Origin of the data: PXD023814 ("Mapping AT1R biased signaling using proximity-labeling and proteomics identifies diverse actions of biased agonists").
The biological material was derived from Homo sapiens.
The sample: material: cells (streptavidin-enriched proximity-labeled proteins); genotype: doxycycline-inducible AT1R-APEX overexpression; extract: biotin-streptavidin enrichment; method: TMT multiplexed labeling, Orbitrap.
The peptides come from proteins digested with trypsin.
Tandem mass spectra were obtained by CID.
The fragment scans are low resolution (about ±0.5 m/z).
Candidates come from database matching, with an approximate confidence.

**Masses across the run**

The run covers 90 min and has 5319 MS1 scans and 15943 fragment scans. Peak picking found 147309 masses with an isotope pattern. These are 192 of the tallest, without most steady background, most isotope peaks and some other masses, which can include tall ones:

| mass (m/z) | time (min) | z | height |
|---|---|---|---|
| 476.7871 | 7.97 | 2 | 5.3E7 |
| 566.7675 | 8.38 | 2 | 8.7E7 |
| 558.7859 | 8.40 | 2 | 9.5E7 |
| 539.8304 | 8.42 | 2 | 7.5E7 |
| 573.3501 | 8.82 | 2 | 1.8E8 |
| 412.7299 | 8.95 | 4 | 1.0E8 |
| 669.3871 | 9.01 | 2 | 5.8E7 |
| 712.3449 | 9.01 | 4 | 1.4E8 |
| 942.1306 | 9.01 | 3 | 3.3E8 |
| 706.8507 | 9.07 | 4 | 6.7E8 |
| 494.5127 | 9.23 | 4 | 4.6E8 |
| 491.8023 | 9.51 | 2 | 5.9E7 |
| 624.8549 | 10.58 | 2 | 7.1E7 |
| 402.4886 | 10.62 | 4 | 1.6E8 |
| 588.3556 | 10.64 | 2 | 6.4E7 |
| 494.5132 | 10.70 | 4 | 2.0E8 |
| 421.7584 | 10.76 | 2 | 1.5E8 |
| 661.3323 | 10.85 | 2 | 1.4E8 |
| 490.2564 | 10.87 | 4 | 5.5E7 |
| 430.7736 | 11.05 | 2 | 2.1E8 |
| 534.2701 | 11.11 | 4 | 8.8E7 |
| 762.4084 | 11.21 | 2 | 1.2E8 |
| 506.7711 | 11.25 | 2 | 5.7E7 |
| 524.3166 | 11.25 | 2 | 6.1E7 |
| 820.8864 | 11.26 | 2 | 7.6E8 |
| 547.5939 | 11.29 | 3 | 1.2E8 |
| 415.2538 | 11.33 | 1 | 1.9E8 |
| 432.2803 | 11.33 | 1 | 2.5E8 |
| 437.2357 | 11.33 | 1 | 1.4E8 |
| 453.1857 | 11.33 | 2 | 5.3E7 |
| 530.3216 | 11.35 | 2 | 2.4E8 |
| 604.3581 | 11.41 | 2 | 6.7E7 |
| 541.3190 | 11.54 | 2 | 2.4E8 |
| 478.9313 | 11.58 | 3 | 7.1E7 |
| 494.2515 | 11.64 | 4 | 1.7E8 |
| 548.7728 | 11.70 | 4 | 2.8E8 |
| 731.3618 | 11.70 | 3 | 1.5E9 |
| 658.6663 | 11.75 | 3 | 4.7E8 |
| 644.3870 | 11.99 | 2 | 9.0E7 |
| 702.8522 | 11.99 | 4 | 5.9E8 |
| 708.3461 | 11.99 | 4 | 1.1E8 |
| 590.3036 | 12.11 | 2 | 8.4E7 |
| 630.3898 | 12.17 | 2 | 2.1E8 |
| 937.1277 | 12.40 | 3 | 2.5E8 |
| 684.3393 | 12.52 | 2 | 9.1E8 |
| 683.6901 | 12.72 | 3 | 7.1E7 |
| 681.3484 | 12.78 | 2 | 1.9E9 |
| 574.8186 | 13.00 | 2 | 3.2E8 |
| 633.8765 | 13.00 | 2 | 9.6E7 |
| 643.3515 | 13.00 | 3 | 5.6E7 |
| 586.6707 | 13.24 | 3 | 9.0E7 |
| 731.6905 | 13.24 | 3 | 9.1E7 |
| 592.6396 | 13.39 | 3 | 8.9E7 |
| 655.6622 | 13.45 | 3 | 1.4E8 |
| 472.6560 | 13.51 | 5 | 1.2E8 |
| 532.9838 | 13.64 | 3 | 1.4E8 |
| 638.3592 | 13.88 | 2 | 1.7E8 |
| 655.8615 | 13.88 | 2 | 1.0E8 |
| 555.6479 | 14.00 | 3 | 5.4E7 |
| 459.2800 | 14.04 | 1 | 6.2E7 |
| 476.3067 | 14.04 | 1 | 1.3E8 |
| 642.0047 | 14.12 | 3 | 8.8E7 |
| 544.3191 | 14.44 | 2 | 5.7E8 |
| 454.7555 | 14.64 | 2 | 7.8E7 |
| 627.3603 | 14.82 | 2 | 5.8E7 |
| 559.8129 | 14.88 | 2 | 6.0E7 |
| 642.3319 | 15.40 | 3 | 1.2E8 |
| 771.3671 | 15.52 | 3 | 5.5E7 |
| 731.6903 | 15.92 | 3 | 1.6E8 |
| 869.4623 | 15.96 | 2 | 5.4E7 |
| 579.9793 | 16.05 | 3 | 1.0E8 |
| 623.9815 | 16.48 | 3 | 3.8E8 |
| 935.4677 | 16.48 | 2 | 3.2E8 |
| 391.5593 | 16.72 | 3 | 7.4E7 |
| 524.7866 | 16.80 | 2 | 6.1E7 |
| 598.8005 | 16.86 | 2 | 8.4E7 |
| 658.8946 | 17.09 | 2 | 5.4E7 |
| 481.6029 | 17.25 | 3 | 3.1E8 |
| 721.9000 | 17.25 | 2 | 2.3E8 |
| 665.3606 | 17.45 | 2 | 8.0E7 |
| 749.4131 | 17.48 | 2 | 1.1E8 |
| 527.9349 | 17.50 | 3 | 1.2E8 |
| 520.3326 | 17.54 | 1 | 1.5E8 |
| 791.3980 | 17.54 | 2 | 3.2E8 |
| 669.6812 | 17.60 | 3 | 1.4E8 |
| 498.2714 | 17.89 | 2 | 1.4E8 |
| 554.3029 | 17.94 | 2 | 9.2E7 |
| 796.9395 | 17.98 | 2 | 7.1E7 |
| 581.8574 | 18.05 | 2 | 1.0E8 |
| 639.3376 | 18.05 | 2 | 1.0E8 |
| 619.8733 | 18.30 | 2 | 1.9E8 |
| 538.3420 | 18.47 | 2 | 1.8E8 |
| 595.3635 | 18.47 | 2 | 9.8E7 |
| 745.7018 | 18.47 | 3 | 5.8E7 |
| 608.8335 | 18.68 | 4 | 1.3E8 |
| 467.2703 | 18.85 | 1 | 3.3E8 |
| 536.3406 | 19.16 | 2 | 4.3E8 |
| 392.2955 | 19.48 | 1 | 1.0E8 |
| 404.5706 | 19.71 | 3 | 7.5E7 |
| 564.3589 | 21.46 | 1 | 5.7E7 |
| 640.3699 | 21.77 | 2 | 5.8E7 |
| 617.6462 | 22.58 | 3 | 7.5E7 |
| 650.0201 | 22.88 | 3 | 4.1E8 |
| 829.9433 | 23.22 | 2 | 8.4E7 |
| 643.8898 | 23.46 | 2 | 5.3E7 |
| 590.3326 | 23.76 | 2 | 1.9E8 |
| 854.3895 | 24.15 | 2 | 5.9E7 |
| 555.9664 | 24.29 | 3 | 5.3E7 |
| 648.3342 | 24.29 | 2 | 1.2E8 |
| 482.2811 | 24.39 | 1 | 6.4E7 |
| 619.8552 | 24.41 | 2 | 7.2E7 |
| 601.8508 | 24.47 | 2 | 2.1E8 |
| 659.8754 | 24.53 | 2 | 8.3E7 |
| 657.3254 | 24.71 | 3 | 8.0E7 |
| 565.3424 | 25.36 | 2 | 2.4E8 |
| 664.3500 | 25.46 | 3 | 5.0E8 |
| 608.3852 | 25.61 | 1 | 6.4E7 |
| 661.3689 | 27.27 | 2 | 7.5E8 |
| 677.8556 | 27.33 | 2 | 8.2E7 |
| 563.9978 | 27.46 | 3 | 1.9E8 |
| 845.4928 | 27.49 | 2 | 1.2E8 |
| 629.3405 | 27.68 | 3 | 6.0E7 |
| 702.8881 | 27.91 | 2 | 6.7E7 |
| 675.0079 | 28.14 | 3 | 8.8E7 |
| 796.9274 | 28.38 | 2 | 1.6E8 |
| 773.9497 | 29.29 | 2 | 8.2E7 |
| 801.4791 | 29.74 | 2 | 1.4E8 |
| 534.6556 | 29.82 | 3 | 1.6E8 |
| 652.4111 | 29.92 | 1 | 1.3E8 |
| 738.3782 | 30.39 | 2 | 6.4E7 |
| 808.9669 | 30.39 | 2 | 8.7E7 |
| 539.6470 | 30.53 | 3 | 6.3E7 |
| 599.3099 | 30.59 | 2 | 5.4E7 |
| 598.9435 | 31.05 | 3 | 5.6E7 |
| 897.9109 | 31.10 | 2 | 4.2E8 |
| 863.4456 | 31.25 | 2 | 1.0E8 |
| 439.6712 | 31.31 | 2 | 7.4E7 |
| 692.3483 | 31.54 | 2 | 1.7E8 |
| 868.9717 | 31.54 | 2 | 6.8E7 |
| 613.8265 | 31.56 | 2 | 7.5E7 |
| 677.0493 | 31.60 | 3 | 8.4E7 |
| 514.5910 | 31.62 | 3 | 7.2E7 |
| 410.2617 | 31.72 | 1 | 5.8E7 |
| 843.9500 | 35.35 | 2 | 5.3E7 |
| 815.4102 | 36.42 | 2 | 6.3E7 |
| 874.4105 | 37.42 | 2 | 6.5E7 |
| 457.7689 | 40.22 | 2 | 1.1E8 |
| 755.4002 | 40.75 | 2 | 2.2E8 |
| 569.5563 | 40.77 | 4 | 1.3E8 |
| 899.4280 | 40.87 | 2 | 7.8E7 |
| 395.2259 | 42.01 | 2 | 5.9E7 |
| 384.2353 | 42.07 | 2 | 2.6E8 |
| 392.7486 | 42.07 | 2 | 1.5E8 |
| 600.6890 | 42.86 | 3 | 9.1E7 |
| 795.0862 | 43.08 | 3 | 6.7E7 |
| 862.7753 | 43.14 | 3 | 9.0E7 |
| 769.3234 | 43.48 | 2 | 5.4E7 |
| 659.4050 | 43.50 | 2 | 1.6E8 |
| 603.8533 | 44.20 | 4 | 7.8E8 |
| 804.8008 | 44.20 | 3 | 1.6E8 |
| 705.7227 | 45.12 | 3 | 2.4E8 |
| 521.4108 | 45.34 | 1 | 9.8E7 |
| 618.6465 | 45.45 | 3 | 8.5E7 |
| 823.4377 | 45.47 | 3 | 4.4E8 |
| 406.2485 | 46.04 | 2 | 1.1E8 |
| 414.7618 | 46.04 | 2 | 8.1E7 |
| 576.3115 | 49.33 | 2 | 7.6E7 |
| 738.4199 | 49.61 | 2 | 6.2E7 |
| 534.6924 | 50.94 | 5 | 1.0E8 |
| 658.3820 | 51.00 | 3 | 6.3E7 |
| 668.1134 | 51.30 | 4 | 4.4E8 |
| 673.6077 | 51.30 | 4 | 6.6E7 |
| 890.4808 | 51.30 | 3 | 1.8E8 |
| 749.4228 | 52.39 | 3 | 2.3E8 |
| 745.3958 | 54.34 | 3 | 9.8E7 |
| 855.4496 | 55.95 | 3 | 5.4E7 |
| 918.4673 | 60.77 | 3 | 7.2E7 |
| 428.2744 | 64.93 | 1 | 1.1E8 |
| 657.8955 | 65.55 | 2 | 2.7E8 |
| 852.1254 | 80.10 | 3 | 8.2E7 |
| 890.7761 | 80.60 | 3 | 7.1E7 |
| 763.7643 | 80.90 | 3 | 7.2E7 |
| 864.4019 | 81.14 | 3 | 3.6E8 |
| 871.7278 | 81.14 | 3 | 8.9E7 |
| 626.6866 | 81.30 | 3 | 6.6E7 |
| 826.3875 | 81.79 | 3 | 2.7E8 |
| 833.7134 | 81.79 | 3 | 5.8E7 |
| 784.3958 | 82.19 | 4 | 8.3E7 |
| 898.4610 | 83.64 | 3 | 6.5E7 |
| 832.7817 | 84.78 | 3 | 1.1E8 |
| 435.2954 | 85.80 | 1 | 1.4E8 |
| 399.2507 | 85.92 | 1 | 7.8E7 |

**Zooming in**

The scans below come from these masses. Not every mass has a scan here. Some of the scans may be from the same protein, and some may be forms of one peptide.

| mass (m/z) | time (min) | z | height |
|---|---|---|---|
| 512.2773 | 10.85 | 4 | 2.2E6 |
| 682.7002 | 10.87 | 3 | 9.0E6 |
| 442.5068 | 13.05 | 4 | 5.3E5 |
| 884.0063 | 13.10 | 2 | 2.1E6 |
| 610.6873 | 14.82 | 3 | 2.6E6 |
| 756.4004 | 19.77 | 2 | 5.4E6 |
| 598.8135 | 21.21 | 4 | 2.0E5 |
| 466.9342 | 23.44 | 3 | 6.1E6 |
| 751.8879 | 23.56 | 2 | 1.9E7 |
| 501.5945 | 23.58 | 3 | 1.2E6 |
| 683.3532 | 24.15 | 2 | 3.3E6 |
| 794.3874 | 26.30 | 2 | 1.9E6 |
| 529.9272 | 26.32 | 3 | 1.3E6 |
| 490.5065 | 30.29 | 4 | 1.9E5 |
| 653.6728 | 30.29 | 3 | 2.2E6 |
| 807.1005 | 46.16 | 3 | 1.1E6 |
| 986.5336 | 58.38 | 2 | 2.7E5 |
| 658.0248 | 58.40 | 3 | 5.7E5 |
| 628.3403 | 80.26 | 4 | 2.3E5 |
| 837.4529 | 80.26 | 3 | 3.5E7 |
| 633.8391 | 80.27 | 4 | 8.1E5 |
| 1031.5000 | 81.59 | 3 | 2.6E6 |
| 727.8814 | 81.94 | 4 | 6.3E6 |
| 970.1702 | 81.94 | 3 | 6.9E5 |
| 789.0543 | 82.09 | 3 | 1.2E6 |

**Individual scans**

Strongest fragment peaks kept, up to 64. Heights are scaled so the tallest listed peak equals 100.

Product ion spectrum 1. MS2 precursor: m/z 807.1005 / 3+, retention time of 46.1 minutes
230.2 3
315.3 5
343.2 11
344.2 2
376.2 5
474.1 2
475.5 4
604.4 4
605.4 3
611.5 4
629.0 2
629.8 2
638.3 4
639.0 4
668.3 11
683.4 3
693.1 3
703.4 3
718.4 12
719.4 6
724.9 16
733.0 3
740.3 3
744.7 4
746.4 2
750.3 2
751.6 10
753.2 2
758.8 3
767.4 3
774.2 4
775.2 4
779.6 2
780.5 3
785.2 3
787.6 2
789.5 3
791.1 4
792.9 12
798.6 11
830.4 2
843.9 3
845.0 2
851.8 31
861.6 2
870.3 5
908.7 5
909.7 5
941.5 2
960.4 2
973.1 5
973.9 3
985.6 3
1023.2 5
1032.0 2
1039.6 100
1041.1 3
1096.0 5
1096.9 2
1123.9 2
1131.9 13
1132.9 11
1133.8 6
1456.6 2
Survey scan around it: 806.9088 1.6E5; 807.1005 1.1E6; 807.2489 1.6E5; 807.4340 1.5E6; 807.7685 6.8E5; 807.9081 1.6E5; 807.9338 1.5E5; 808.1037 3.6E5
Putative peptide: [TMT6plex]-LPYDVTPEQALAHEEVK[TMT6plex] with a sodium ion in place of a proton (+21.982 Da) (unlocalised)
Reliability: 0.90
Competing matches: none
Source protein: Ras GTPase-activating-like protein IQGAP1 (IQGAP1, P46940)
Fragment ions: y13^2 at 851.8 | y12-18^2 at 792.9 | b4 at 718.4 | b1 at 343.2 | y11^2 at 751.6 | b4+i at 719.4 | y1 at 376.2 | b15^2 at 973.1 | a1 at 315.3 | y2 at 475.5 | y3 at 604.4 | b10^2 at 683.4 | b13^2 at 843.9 | y6 at 941.5

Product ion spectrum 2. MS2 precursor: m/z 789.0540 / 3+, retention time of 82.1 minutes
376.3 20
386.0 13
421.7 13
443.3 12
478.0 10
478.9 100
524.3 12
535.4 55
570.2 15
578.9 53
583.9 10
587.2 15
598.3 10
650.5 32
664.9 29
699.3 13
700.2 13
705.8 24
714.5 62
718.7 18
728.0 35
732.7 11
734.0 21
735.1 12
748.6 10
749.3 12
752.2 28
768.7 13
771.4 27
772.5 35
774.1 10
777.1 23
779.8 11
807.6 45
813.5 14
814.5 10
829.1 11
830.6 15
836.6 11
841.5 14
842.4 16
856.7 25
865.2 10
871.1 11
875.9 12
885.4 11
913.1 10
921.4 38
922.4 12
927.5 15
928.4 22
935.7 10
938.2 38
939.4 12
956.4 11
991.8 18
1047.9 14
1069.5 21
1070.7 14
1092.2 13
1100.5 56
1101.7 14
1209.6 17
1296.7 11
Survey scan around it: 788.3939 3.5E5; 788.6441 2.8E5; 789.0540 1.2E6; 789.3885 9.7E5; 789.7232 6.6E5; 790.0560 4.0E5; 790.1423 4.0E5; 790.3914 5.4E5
Putative peptide: [TMT6plex]-TIQGAANALSGDVWDIDNEF
Reliability: 0.90
Competing matches: none
Source protein: Transferrin receptor protein 1 (TFRC, P02786)
Fragment ions: b8^2 at 478.9 | b13^2 at 714.5 | b19^2 at 1100.5 | b9^2 at 535.4 | b10^2 at 578.9 | b14^2 at 807.6 | y7 at 938.2 | b16^2 at 921.4 | b12^2 at 664.9 | y6 at 752.2 | b6 at 771.4 | b9 at 1069.5 | b9+i at 1070.7 | y7+i at 939.4 | b7 at 885.4 | b8 at 956.4 | b11-18^2 at 598.3

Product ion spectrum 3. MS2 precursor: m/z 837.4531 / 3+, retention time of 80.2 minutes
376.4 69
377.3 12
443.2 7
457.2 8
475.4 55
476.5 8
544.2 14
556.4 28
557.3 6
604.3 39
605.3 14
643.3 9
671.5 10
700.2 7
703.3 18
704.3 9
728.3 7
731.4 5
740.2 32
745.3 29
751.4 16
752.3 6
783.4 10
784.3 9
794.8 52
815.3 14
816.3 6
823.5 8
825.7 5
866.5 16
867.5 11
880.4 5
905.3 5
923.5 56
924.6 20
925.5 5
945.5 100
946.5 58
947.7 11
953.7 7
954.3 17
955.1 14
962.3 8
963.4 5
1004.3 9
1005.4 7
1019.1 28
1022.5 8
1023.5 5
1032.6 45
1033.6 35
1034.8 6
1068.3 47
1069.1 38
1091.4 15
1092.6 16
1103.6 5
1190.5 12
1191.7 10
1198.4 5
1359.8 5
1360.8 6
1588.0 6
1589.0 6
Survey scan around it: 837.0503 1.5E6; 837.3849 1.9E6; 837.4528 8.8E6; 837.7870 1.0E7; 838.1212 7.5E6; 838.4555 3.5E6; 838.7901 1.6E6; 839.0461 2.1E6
Putative peptide: [TMT6plex]-NVIFEISPTEEVGDFEVK[TMT6plex]
Reliability: 0.99
Competing matches: none
Source protein: Ras GTPase-activating-like protein IQGAP1 (IQGAP1, P46940)
Fragment ions: b6 at 945.5 | y1 at 376.4 | b6+i at 946.5 | y6 at 923.5 | y2 at 475.4 | b12^2 at 794.8 | b17^2 at 1068.3 | b7 at 1032.6 | y3 at 604.3 | b7+i at 1033.6 | y11^2 at 740.2 | b11^2 at 745.3 | b3 at 556.4 | y6+i at 924.6 | b4 at 703.3 | b15^2 at 954.3 | y5 at 866.5 | y4 at 751.4 | b5-17 at 815.3 | y3+i at 605.3 | y1+i at 377.3 | y5+i at 867.5 | b10-18^2 at 671.5 | y12^2 at 783.4 | b4+i at 704.3 | y2+i at 476.5 | y7 at 1022.5 | y2-18 at 457.2 | b2 at 443.2 | y4+i at 752.3 | b5-17+i at 816.3 | b12+i at 1589.0 | b12 at 1588.0 | b3+i at 557.3 | y7+i at 1023.5 | b10 at 1359.8 | b14^2 at 880.4

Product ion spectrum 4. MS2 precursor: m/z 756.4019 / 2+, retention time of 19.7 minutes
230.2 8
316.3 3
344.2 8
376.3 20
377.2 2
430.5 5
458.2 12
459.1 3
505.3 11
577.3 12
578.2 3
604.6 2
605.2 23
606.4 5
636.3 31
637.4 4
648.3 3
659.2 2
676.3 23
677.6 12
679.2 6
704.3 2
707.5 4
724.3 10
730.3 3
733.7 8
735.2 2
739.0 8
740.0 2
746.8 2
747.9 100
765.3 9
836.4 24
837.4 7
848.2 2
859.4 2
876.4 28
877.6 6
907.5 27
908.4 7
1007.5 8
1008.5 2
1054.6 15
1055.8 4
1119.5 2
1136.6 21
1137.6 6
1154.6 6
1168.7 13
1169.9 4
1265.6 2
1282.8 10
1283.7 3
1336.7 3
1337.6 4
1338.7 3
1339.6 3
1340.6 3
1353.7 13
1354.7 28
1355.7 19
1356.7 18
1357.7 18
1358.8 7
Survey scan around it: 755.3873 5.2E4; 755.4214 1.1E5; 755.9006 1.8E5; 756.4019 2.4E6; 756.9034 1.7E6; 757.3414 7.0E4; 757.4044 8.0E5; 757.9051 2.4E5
Putative peptide: [TMT6plex]-NNFAAEMEK[TMT6plex]
Reliability: 0.99
Competing matches: none
Source protein: Serine/threonine-protein kinase TAO1 (TAOK1, Q7L7X3)
Fragment ions: precursor-18^2 at 747.9 | y3 at 636.3 | b6 at 876.4 | y6 at 907.5 | y5 at 836.4 | b4 at 676.3 | b3 at 605.2 | b8 at 1136.6 | y1 at 376.3 | y7 at 1054.6 | y8 at 1168.7 | b2 at 458.2 | a3 at 577.3 | y2 at 505.3 | y4 at 765.3 | b7 at 1007.5 | b1 at 344.2 | y5+i at 837.4 | y6+i at 908.4 | b6+i at 877.6 | b8+i at 1137.6 | b3+i at 606.4 | y7+i at 1055.8 | y3+i at 637.4 | y8+i at 1169.9 | b2+i at 459.1 | b5-17 at 730.3 | a4 at 648.3 | a1 at 316.3 | b7+i at 1008.5 | y1+i at 377.2 | b4-17 at 659.2 | b8-17 at 1119.5 | b6-17 at 859.4

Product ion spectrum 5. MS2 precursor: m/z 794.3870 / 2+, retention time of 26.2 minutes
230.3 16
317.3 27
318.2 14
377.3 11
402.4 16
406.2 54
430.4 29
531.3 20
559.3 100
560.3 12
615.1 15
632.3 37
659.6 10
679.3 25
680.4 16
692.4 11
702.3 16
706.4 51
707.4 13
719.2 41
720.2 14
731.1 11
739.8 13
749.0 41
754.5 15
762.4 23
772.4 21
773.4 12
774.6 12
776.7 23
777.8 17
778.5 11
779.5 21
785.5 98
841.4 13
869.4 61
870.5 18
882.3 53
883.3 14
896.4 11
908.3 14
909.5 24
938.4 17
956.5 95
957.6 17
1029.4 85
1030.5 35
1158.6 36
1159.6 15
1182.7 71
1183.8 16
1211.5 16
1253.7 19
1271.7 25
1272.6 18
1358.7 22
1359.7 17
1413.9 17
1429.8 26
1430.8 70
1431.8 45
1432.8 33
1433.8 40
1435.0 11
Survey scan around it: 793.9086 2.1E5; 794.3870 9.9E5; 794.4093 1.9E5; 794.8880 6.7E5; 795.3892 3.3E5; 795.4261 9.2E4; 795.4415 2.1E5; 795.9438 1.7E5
Putative peptide: [TMT6plex]-SLEFYSPEAC[Carbamidomethyl]R
Reliability: 0.99
Competing matches: none
Source protein: Scavenger receptor class B member 1 (SCARB1, Q8WTV0)
Fragment ions: b3 at 559.3 | precursor-18^2 at 785.5 | b6 at 956.5 | y8 at 1029.4 | b8 at 1182.7 | b5 at 869.4 | y3 at 406.2 | y7 at 882.3 | b4 at 706.4 | y6 at 719.2 | y5 at 632.3 | y9 at 1158.6 | y8+i at 1030.5 | b2 at 430.4 | b1 at 317.3 | y10 at 1271.7 | a3 at 531.3 | b9 at 1253.7 | b5+i at 870.5 | y10+i at 1272.6 | b6-18 at 938.4 | b6+i at 957.6 | y6-17 at 702.3 | a2 at 402.4 | b8+i at 1183.8 | y9+i at 1159.6 | y6+i at 720.2 | y7+i at 883.3 | b4+i at 707.4 | b3+i at 560.3

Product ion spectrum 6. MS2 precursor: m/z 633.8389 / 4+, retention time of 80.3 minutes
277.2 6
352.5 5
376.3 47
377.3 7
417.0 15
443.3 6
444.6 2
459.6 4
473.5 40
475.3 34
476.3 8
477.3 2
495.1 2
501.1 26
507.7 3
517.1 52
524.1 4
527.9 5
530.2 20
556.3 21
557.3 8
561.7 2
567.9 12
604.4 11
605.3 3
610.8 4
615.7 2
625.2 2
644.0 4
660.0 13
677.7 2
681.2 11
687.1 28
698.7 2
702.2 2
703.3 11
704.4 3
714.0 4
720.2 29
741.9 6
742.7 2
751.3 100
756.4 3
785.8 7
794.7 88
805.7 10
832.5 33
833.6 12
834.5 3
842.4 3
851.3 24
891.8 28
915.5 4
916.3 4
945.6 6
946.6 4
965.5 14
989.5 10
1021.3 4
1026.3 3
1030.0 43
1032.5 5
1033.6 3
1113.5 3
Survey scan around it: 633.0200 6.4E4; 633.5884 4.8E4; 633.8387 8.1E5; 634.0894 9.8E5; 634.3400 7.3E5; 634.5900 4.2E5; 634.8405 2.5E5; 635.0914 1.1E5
Compared with scan 3, the neutral mass is about 21.99 Da heavier. The peaks in common include that scan's b2, b3, b4, b7, y1, y2 and y3. Moved by the same mass, divided by the ion's charge: that scan's b14^2 to 891.8.
Putative peptide: [TMT6plex]-NVIFEISPTEEVGDFEVK[TMT6plex] with a sodium ion in place of a proton (+21.982 Da) (unlocalised)
Reliability: 0.90
Competing matches: none
Source protein: Ras GTPase-activating-like protein IQGAP1 (IQGAP1, P46940)
Fragment ions: y4 or y11^2 at 751.3 | y12^2 or b12^2 at 794.7 | b7^2 at 517.1 | y1 at 376.3 | y6^2 or b6^2 at 473.5 | y2 at 475.3 | b5 at 832.5 | b14^2 at 891.8 | y13^2 at 851.3 | b3 at 556.3 | b5+i at 833.6 | y3 at 604.4 | b4 at 703.3 | y2+i at 476.3 | b3+i at 557.3 | y1+i at 377.3 | b2 at 443.3 | b7 at 1032.5 | y14^2 at 915.5 | y3+i at 605.3 | b4+i at 704.4 | b7+i at 1033.6

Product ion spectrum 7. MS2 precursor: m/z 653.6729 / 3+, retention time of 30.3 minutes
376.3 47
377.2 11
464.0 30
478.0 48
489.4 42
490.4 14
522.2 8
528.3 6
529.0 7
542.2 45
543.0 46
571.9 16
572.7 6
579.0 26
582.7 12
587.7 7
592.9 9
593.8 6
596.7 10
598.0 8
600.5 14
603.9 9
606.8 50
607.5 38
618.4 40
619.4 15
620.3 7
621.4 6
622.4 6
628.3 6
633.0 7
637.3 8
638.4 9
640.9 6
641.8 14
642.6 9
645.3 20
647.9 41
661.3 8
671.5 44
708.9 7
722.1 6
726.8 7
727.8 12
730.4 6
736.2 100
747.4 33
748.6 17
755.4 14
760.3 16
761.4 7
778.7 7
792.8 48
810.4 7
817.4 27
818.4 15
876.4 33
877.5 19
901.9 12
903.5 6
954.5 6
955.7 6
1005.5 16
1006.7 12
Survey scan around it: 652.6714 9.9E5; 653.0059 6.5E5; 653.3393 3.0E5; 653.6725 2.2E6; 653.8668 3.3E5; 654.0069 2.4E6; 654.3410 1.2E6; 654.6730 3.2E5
Putative peptide: [TMT6plex]-WMNVGHEEEELK[TMT6plex]
Reliability: 0.99
Competing matches: none
Source protein: Serine/threonine-protein kinase MARK1 (MARK1, Q9P0L2)
Fragment ions: b10^2 at 736.2 | b8^2 at 606.8 | b11^2 at 792.8 | b6^2 at 478.0 | y1 at 376.3 | b7^2 at 542.2 | b9^2 at 671.5 | y2 at 489.4 | precursor-18^3 at 647.9 | y3 at 618.4 | y4 at 747.4 | y5 at 876.4 | b5 at 817.4 | y5+i at 877.5 | y4+i at 748.6 | y6 at 1005.5 | y7^2 at 571.9 | b4 at 760.3 | y3+i at 619.4 | b5+i at 818.4 | y8^2 at 600.5 | y2+i at 490.4 | y6+i at 1006.7 | y1+i at 377.2 | b8-18^2 at 598.0 | b3 at 661.3 | b10-18^2 at 726.8 | b4+i at 761.4 | b6 at 954.5 | y9-18^2 at 640.9 | y4-17 at 730.4

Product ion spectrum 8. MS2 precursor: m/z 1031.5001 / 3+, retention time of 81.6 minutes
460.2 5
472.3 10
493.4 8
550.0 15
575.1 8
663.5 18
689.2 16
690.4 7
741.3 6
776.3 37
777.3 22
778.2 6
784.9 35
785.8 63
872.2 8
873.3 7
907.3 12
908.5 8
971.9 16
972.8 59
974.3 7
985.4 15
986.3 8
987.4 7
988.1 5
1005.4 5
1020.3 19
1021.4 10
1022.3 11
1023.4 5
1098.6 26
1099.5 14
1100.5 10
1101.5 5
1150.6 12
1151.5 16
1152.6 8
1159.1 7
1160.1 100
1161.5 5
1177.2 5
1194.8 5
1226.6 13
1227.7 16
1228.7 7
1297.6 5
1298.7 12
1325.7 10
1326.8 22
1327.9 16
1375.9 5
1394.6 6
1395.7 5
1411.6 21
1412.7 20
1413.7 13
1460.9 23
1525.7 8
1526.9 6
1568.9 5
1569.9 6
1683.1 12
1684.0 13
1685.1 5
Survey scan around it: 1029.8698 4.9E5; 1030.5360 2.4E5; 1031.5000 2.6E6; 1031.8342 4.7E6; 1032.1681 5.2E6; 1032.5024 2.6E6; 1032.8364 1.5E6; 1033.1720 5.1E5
Putative peptide: [TMT6plex]-IEPGDMLLQVNEINFENMSNDDAVR
Reliability: 0.99
Competing matches: none
Source protein: Segment polarity protein dishevelled homolog DVL-3 (DVL3, Q92997)
Fragment ions: y7 at 776.3 | b12^2 at 784.9 | b8 at 1098.6 | y7+i at 777.3 | y12 at 1411.6 | y12+i at 1412.7 | b10^2 at 663.5 | b15^2 at 971.9 | y6 at 689.2 | b7 at 985.4 | b8^2 at 550.0 | b8+i at 1099.5 | b9 at 1226.6 | y8 at 907.3 | y9 at 1021.4 | b2 at 472.3 | b10 at 1325.7 | b7^2 at 493.4 | y5 at 575.1 | b7+i at 986.3 | y6+i at 690.4 | b18^2 at 1159.1 | y12-17 at 1394.6 | b5 at 741.3 | b12+i at 1569.9 | y4 at 460.2 | y11 at 1297.6 | y12-17+i at 1395.7 | b12 at 1568.9

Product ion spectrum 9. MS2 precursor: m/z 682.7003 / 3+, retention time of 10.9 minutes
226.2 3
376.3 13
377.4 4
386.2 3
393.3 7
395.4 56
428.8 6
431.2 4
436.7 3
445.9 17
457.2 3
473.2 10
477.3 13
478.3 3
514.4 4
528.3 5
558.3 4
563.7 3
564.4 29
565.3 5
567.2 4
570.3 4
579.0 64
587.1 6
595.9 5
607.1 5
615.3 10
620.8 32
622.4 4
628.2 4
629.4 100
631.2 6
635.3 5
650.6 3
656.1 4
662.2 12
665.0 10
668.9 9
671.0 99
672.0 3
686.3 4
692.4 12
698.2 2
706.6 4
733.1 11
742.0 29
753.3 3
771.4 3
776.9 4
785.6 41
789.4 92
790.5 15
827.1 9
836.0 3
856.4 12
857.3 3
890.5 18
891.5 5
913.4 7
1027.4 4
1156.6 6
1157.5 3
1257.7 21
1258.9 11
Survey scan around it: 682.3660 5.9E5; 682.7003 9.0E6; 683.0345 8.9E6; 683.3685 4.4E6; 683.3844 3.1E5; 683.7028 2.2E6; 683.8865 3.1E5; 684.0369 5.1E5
Putative peptide: [TMT6plex]-SNPSAVAGNETPGASTK[TMT6plex]
Reliability: 0.99
Competing matches: none
Source protein: Tight junction protein 2 (TJP2, Q9UDY2)
Fragment ions: b11^2 at 629.4 | y6 at 789.4 | b10^2 at 579.0 | y6^2 at 395.4 | b15^2 at 785.6 | b11-18^2 at 620.8 | b14^2 at 742.0 | y3 at 564.4 | b11 at 1257.7 | y7 at 890.5 | y7^2 at 445.9 | y6+i at 790.5 | y1 at 376.3 | y2 at 477.3 | b7 or y16-18^2 at 856.4 | y5 at 692.4 | b14-18^2 at 733.1 | b4 at 615.3 | b12-18^2 at 668.9 | b16-18^2 at 827.1 | b8 at 913.4 | b10 at 1156.6 | y10^2 at 595.9 | b3 at 528.3 | y7+i at 891.5 | y4 at 635.3 | y3+i at 565.3 | b2 at 431.2 | b13^2 at 706.6 | y1+i at 377.4 | b9^2 at 514.4 | y9^2 at 567.2 | b5 at 686.3 | b9 at 1027.4 | y6-18 at 771.4 | b16^2 at 836.0 | b8^2 at 457.2 | b10+i at 1157.5 | y2+i at 478.3

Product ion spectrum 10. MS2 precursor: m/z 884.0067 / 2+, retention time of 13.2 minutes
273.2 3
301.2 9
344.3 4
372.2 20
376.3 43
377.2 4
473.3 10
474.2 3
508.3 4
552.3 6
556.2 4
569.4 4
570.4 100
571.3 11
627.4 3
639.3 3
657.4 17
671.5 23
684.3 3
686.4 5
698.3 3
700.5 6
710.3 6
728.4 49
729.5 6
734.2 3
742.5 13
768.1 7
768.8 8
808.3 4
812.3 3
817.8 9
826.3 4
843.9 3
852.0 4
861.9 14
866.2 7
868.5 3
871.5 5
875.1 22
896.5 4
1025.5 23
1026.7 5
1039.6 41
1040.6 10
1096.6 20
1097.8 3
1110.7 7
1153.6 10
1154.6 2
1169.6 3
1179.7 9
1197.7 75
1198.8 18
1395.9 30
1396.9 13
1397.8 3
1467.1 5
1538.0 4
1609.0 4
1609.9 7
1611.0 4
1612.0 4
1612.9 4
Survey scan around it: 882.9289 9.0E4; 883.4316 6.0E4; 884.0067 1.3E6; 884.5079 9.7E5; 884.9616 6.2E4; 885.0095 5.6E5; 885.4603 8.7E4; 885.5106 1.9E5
Putative peptide: [TMT6plex]-AAPSTAPAEATPPK[TMT6plex]
Reliability: 0.99
Competing matches: none
Source protein: BAG family molecular chaperone regulator 3 (BAG3, O95817)
Fragment ions: y3 at 570.4 | b11 at 1197.7 | b6 at 728.4 | y1 at 376.3 | y8 at 1039.6 | y12 at 1395.9 | y4 at 671.5 | b9 at 1025.5 | precursor-18^2 at 875.1 | b2 at 372.2 | b10 at 1096.6 | b11+i at 1198.8 | b5 at 657.4 | y5 at 742.5 | y12+i at 1396.9 | y3+i at 571.3 | y2 at 473.3 | y8+i at 1040.6 | b1 at 301.2 | b11-18 at 1179.7 | y9 at 1110.7 | b6+i at 729.5 | b6-18 at 710.3 | a6 at 700.5 | y3-18 at 552.3 | y6 at 871.5 | b9+i at 1026.7 | a2 at 344.3 | b4 at 556.2 | b8 at 896.5 | y1+i at 377.2 | a1 at 273.2 | y12^2 at 698.3 | b10+i at 1097.8 | b5-18 at 639.3 | a8 at 868.5 | y2+i at 474.2 | a11 at 1169.6

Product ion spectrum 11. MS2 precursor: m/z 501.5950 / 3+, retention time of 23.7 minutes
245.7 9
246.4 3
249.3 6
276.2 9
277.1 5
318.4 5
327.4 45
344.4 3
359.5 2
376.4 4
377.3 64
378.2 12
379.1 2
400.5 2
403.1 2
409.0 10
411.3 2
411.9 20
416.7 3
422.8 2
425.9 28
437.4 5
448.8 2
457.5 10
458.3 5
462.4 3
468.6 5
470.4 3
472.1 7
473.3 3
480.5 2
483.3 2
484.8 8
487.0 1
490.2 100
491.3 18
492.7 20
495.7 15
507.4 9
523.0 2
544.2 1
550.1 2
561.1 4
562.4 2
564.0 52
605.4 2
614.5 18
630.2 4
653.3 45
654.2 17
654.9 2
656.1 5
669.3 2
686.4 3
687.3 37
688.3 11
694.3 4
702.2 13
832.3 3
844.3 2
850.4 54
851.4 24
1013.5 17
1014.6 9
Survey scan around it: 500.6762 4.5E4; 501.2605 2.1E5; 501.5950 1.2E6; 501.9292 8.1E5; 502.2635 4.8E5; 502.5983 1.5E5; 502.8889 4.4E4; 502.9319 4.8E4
Putative peptide: [TMT6plex]-LDN[Deamidated]GGYYITTR
Reliability: 0.95
Competing matches: none
Source protein: Tyrosine-protein kinase Yes (YES1, P07947) (or a close relative)
Fragment ions: y4 at 490.2 | y3 at 377.3 | b6 at 850.4 | b8^2 at 564.0 | y5 at 653.3 | y5^2 at 327.4 | b5 at 687.3 | b6^2 at 425.9 | b6+i at 851.4 | y4+i at 491.3 | b9^2 at 614.5 | b7 at 1013.5 | y5+i at 654.2 | precursor-18^3 at 495.7 | y3+i at 378.2 | b5+i at 688.3 | y6^2 at 409.0 | y4^2 at 245.7 | b7+i at 1014.6 | y2 at 276.2 | b7^2 at 507.4 | y7^2 at 437.4 | b4 at 630.2 | b5^2 at 344.4 | b6-18 at 832.3 | b6-18^2 at 416.7 | b5-18 at 669.3

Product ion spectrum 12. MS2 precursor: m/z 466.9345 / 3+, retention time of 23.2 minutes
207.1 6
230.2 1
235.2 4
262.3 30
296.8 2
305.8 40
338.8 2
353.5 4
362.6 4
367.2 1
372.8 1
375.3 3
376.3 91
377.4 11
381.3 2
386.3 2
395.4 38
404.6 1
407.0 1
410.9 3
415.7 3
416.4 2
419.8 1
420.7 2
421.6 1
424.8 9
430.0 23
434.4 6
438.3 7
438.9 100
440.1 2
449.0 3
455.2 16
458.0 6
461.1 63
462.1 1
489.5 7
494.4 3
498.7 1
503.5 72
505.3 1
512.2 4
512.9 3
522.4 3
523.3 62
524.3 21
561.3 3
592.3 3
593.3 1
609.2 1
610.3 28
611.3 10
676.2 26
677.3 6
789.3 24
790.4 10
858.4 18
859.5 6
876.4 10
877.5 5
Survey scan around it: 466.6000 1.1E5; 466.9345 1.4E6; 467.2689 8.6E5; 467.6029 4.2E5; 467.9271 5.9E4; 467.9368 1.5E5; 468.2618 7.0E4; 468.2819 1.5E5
Putative peptide: [TMT6plex]-TTEDLSFK[TMT6plex]
Reliability: 0.70
Competing matches: [TMT6plex]-TETDLSFK[TMT6plex] 0.15; another sequence or form 0.15
Source protein: Tyrosine-protein kinase Yes (YES1, P07947), if the peptide is right
Fragment ions, assuming the first: b6^2 at 438.9 | y1 at 376.3 | b7-18^2 at 503.5 | precursor-18^3 at 461.1 | y2 at 523.3 | y3^2 at 305.8 | b5^2 at 395.4 | y2^2 at 262.3 | y3 at 610.3 | b4 at 676.2 | b5 at 789.3 | b6-18^2 at 430.0 | y2+i at 524.3 | b6-18 at 858.4 | y1+i at 377.4 | b5+i at 790.4 | y3+i at 611.3 | b6 at 876.4 | b4+i at 677.3 | b6-18+i at 859.5 | b6+i at 877.5 | b7^2 at 512.2 | b3 at 561.3 | y3-18 at 592.3 | b4^2 at 338.8 | y3-18+i at 593.3

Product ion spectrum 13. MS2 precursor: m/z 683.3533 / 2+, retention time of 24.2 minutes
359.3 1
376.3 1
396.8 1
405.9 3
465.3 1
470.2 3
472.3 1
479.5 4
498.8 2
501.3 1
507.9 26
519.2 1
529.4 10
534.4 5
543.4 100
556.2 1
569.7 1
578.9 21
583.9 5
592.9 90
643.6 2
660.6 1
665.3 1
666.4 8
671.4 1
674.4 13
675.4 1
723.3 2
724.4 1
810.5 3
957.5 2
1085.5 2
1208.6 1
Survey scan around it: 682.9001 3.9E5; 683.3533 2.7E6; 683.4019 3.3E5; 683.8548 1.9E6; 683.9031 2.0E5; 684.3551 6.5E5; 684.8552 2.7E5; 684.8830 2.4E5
Putative peptide: [TMT6plex]-EIGHGSFGAVY
Reliability: 0.99
Competing matches: none
Source protein: Serine/threonine-protein kinase TAO1 (TAOK1, Q7L7X3) (or a close relative)
Fragment ions: b9^2 at 543.4 | b10^2 at 592.9 | b8^2 at 507.9 | precursor-18^2 at 674.4 | b3 at 529.4 | b4 at 666.4 | b9-18^2 at 534.4 | b10-18^2 at 583.9 | b7^2 at 479.5 | b6 at 810.5 | b6^2 at 405.9 | b7 at 957.5 | b8-18^2 at 498.8 | b1 at 359.3

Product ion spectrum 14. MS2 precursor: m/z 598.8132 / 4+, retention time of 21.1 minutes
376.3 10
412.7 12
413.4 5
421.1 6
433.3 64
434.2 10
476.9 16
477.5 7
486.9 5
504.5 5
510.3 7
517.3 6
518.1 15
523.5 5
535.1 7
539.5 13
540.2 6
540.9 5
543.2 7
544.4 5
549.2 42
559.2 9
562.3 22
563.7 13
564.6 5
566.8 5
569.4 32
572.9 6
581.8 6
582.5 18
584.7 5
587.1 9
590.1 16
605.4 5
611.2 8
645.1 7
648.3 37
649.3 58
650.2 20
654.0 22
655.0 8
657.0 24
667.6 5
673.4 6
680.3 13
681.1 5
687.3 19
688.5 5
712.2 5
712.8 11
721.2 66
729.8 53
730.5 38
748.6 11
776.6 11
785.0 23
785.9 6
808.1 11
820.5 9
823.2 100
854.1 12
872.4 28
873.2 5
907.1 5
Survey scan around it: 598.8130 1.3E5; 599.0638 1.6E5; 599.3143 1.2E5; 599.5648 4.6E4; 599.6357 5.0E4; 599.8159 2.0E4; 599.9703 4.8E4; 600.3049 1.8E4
Putative peptide: [TMT6plex]-DTIQHQQGEAVWVSEGK[TMT6plex] plus a sodium ion in place of a proton (+21.982 Da), site not determined
Reliability: 0.90
Competing matches: none
Source protein: Tight junction protein 2 (TJP2, Q9UDY2)
Fragment ions: b12^2 at 823.2 | y2 at 433.3 | y4 at 649.3 | b11^2 at 729.8 | b8^2 or y13^3 at 569.4 | b13^2 at 872.4 | y10^2 at 657.0 | y12^2 at 785.0 | y3 at 562.3 | y4+i at 650.2 | b4 at 687.3 | b6^2 at 476.9 | b10^2 at 680.3 | b5^2 at 412.7 | y2+i at 434.2 | y1 at 376.3 | b3 at 559.2 | b4+i at 688.5

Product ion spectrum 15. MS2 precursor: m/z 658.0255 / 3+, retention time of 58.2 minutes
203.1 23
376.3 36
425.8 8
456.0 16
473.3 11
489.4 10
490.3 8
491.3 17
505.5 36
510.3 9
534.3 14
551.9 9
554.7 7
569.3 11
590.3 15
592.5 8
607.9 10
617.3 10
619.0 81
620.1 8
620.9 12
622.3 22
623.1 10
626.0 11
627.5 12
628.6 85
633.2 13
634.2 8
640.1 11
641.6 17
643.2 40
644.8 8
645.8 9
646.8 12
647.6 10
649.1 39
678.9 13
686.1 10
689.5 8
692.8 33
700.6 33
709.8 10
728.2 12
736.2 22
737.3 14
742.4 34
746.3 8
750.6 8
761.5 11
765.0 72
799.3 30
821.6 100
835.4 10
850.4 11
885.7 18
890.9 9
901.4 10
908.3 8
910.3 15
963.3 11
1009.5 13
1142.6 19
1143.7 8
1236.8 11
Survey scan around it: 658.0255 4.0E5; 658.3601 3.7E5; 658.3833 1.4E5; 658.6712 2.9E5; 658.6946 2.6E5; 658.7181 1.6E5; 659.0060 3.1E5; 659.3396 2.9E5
Putative peptide: [TMT6plex]-AIDVPGQVQVYELQPS
Reliability: 0.90
Competing matches: none
Source protein: BAG family molecular chaperone regulator 3 (BAG3, O95817)
Fragment ions: b13^2 at 821.6 | b4 at 628.6 | b10^2 at 619.0 | b12^2 at 765.0 | b8^2 at 505.5 | b11^2 at 700.6 | y2 at 203.1 | y6 at 736.2 | b14^2 at 885.7 | b7 at 910.3 | y6+i at 737.3 | b8 at 1009.5 | b9^2 at 569.3 | y8 at 963.3 | b10 at 1236.8 | y7 at 835.4

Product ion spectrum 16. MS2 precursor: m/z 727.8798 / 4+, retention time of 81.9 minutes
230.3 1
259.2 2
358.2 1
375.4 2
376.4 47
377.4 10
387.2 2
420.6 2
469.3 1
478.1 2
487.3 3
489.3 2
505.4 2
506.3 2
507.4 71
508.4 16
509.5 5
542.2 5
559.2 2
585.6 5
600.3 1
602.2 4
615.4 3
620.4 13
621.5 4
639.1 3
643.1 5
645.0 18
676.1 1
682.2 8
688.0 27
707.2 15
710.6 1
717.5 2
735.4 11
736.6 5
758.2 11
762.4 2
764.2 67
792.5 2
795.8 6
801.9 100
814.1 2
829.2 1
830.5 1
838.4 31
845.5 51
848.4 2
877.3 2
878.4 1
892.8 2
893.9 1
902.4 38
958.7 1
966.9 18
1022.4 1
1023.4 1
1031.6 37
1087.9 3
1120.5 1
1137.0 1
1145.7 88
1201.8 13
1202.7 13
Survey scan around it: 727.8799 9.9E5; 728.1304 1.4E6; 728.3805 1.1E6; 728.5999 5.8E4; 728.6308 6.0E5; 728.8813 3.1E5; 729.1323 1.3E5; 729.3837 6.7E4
Putative peptide: [TMT6plex]-FVHLLDQSDQDFQEELDLMK[TMT6plex]
Reliability: 0.90
Competing matches: none
Source protein: Ras GTPase-activating-like protein IQGAP1 (IQGAP1, P46940)
Fragment ions: y2 at 507.4 | b11^2 at 764.2 | y1 at 376.4 | b13^2 at 902.4 | b12^2 at 838.4 | b14^2 at 966.9 | y2+i at 508.4 | b10^2 at 707.2 | b18^2 at 1201.8 | y3 at 620.4 | y4 at 735.4 | b9^2 at 643.1 | b7^2 at 542.2 | y4+i at 736.6 | y3+i at 621.5 | b16^2 at 1087.9 | y5 at 848.4 | y4-18 at 717.5

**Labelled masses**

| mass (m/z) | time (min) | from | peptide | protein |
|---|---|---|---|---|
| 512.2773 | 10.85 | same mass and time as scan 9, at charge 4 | [TMT6plex]-SNPSAVAGNETPGASTK[TMT6plex] | TJP2 |
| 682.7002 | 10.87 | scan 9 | [TMT6plex]-SNPSAVAGNETPGASTK[TMT6plex] | TJP2 |
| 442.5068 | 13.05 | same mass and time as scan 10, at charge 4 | [TMT6plex]-AAPSTAPAEATPPK[TMT6plex] | BAG3 |
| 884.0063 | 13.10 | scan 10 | [TMT6plex]-AAPSTAPAEATPPK[TMT6plex] | BAG3 |
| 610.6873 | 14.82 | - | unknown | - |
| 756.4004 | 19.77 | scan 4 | [TMT6plex]-NNFAAEMEK[TMT6plex] | TAOK1 |
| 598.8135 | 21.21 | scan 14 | [TMT6plex]-DTIQHQQGEAVWVSEGK[TMT6plex] with a sodium ion in place of a proton (+21.982 Da) (unlocalised) | TJP2 |
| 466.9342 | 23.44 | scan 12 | [TMT6plex]-TTEDLSFK[TMT6plex] (uncertain) | YES1, if the peptide is right |
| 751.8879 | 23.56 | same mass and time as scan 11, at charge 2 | [TMT6plex]-LDN[Deamidated]GGYYITTR | YES1 (or a close relative) |
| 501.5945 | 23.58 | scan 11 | [TMT6plex]-LDN[Deamidated]GGYYITTR | YES1 (or a close relative) |
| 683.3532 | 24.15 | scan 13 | [TMT6plex]-EIGHGSFGAVY | TAOK1 (or a close relative) |
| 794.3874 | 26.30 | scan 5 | [TMT6plex]-SLEFYSPEAC[Carbamidomethyl]R | SCARB1 |
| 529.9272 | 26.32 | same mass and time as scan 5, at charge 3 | [TMT6plex]-SLEFYSPEAC[Carbamidomethyl]R | SCARB1 |
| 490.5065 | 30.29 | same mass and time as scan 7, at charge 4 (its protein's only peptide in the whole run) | [TMT6plex]-WMNVGHEEEELK[TMT6plex] | MARK1 (rests on one peptide) |
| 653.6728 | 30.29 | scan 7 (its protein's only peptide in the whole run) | [TMT6plex]-WMNVGHEEEELK[TMT6plex] | MARK1 (rests on one peptide) |
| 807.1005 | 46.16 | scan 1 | [TMT6plex]-LPYDVTPEQALAHEEVK[TMT6plex] plus a sodium ion in place of a proton (+21.982 Da), site not determined | IQGAP1 |
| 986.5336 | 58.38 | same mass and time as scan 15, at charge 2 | [TMT6plex]-AIDVPGQVQVYELQPS | BAG3 |
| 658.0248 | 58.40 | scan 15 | [TMT6plex]-AIDVPGQVQVYELQPS | BAG3 |
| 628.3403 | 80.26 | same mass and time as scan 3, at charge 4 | [TMT6plex]-NVIFEISPTEEVGDFEVK[TMT6plex] | IQGAP1 |
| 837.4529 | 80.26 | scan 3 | [TMT6plex]-NVIFEISPTEEVGDFEVK[TMT6plex] | IQGAP1 |
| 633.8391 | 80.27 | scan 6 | [TMT6plex]-NVIFEISPTEEVGDFEVK[TMT6plex] with a sodium ion in place of a proton (+21.982 Da); the site is not settled | IQGAP1 |
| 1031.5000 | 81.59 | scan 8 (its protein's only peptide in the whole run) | [TMT6plex]-IEPGDMLLQVNEINFENMSNDDAVR | DVL3 (rests on one peptide) |
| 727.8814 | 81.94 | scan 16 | [TMT6plex]-FVHLLDQSDQDFQEELDLMK[TMT6plex] | IQGAP1 |
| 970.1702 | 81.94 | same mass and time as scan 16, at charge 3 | [TMT6plex]-FVHLLDQSDQDFQEELDLMK[TMT6plex] | IQGAP1 |
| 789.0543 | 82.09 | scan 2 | [TMT6plex]-TIQGAANALSGDVWDIDNEF | TFRC |

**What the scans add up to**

- Scans 1, 3, 6 and 16: 3 peptides of Ras GTPase-activating-like protein IQGAP1 (IQGAP1, P46940). These scans cover residues 872-891, 1112-1128 and 1587-1604 of its 1657 residues.
- Scans 4 and 13: 2 peptides of Serine/threonine-protein kinase TAO1 (TAOK1, Q7L7X3). These scans cover residues 33-43 and 505-513 of its 1001 residues. 1 of the peptides could also come from a close relative.
- Scans 9 and 14: 2 peptides of Tight junction protein 2 (TJP2, Q9UDY2). These scans cover residues 873-889 and 1017-1033 of its 1190 residues.
- Scans 10 and 15: 2 peptides of BAG family molecular chaperone regulator 3 (BAG3, O95817). These scans cover residues 396-409 and 498-513 of its 575 residues.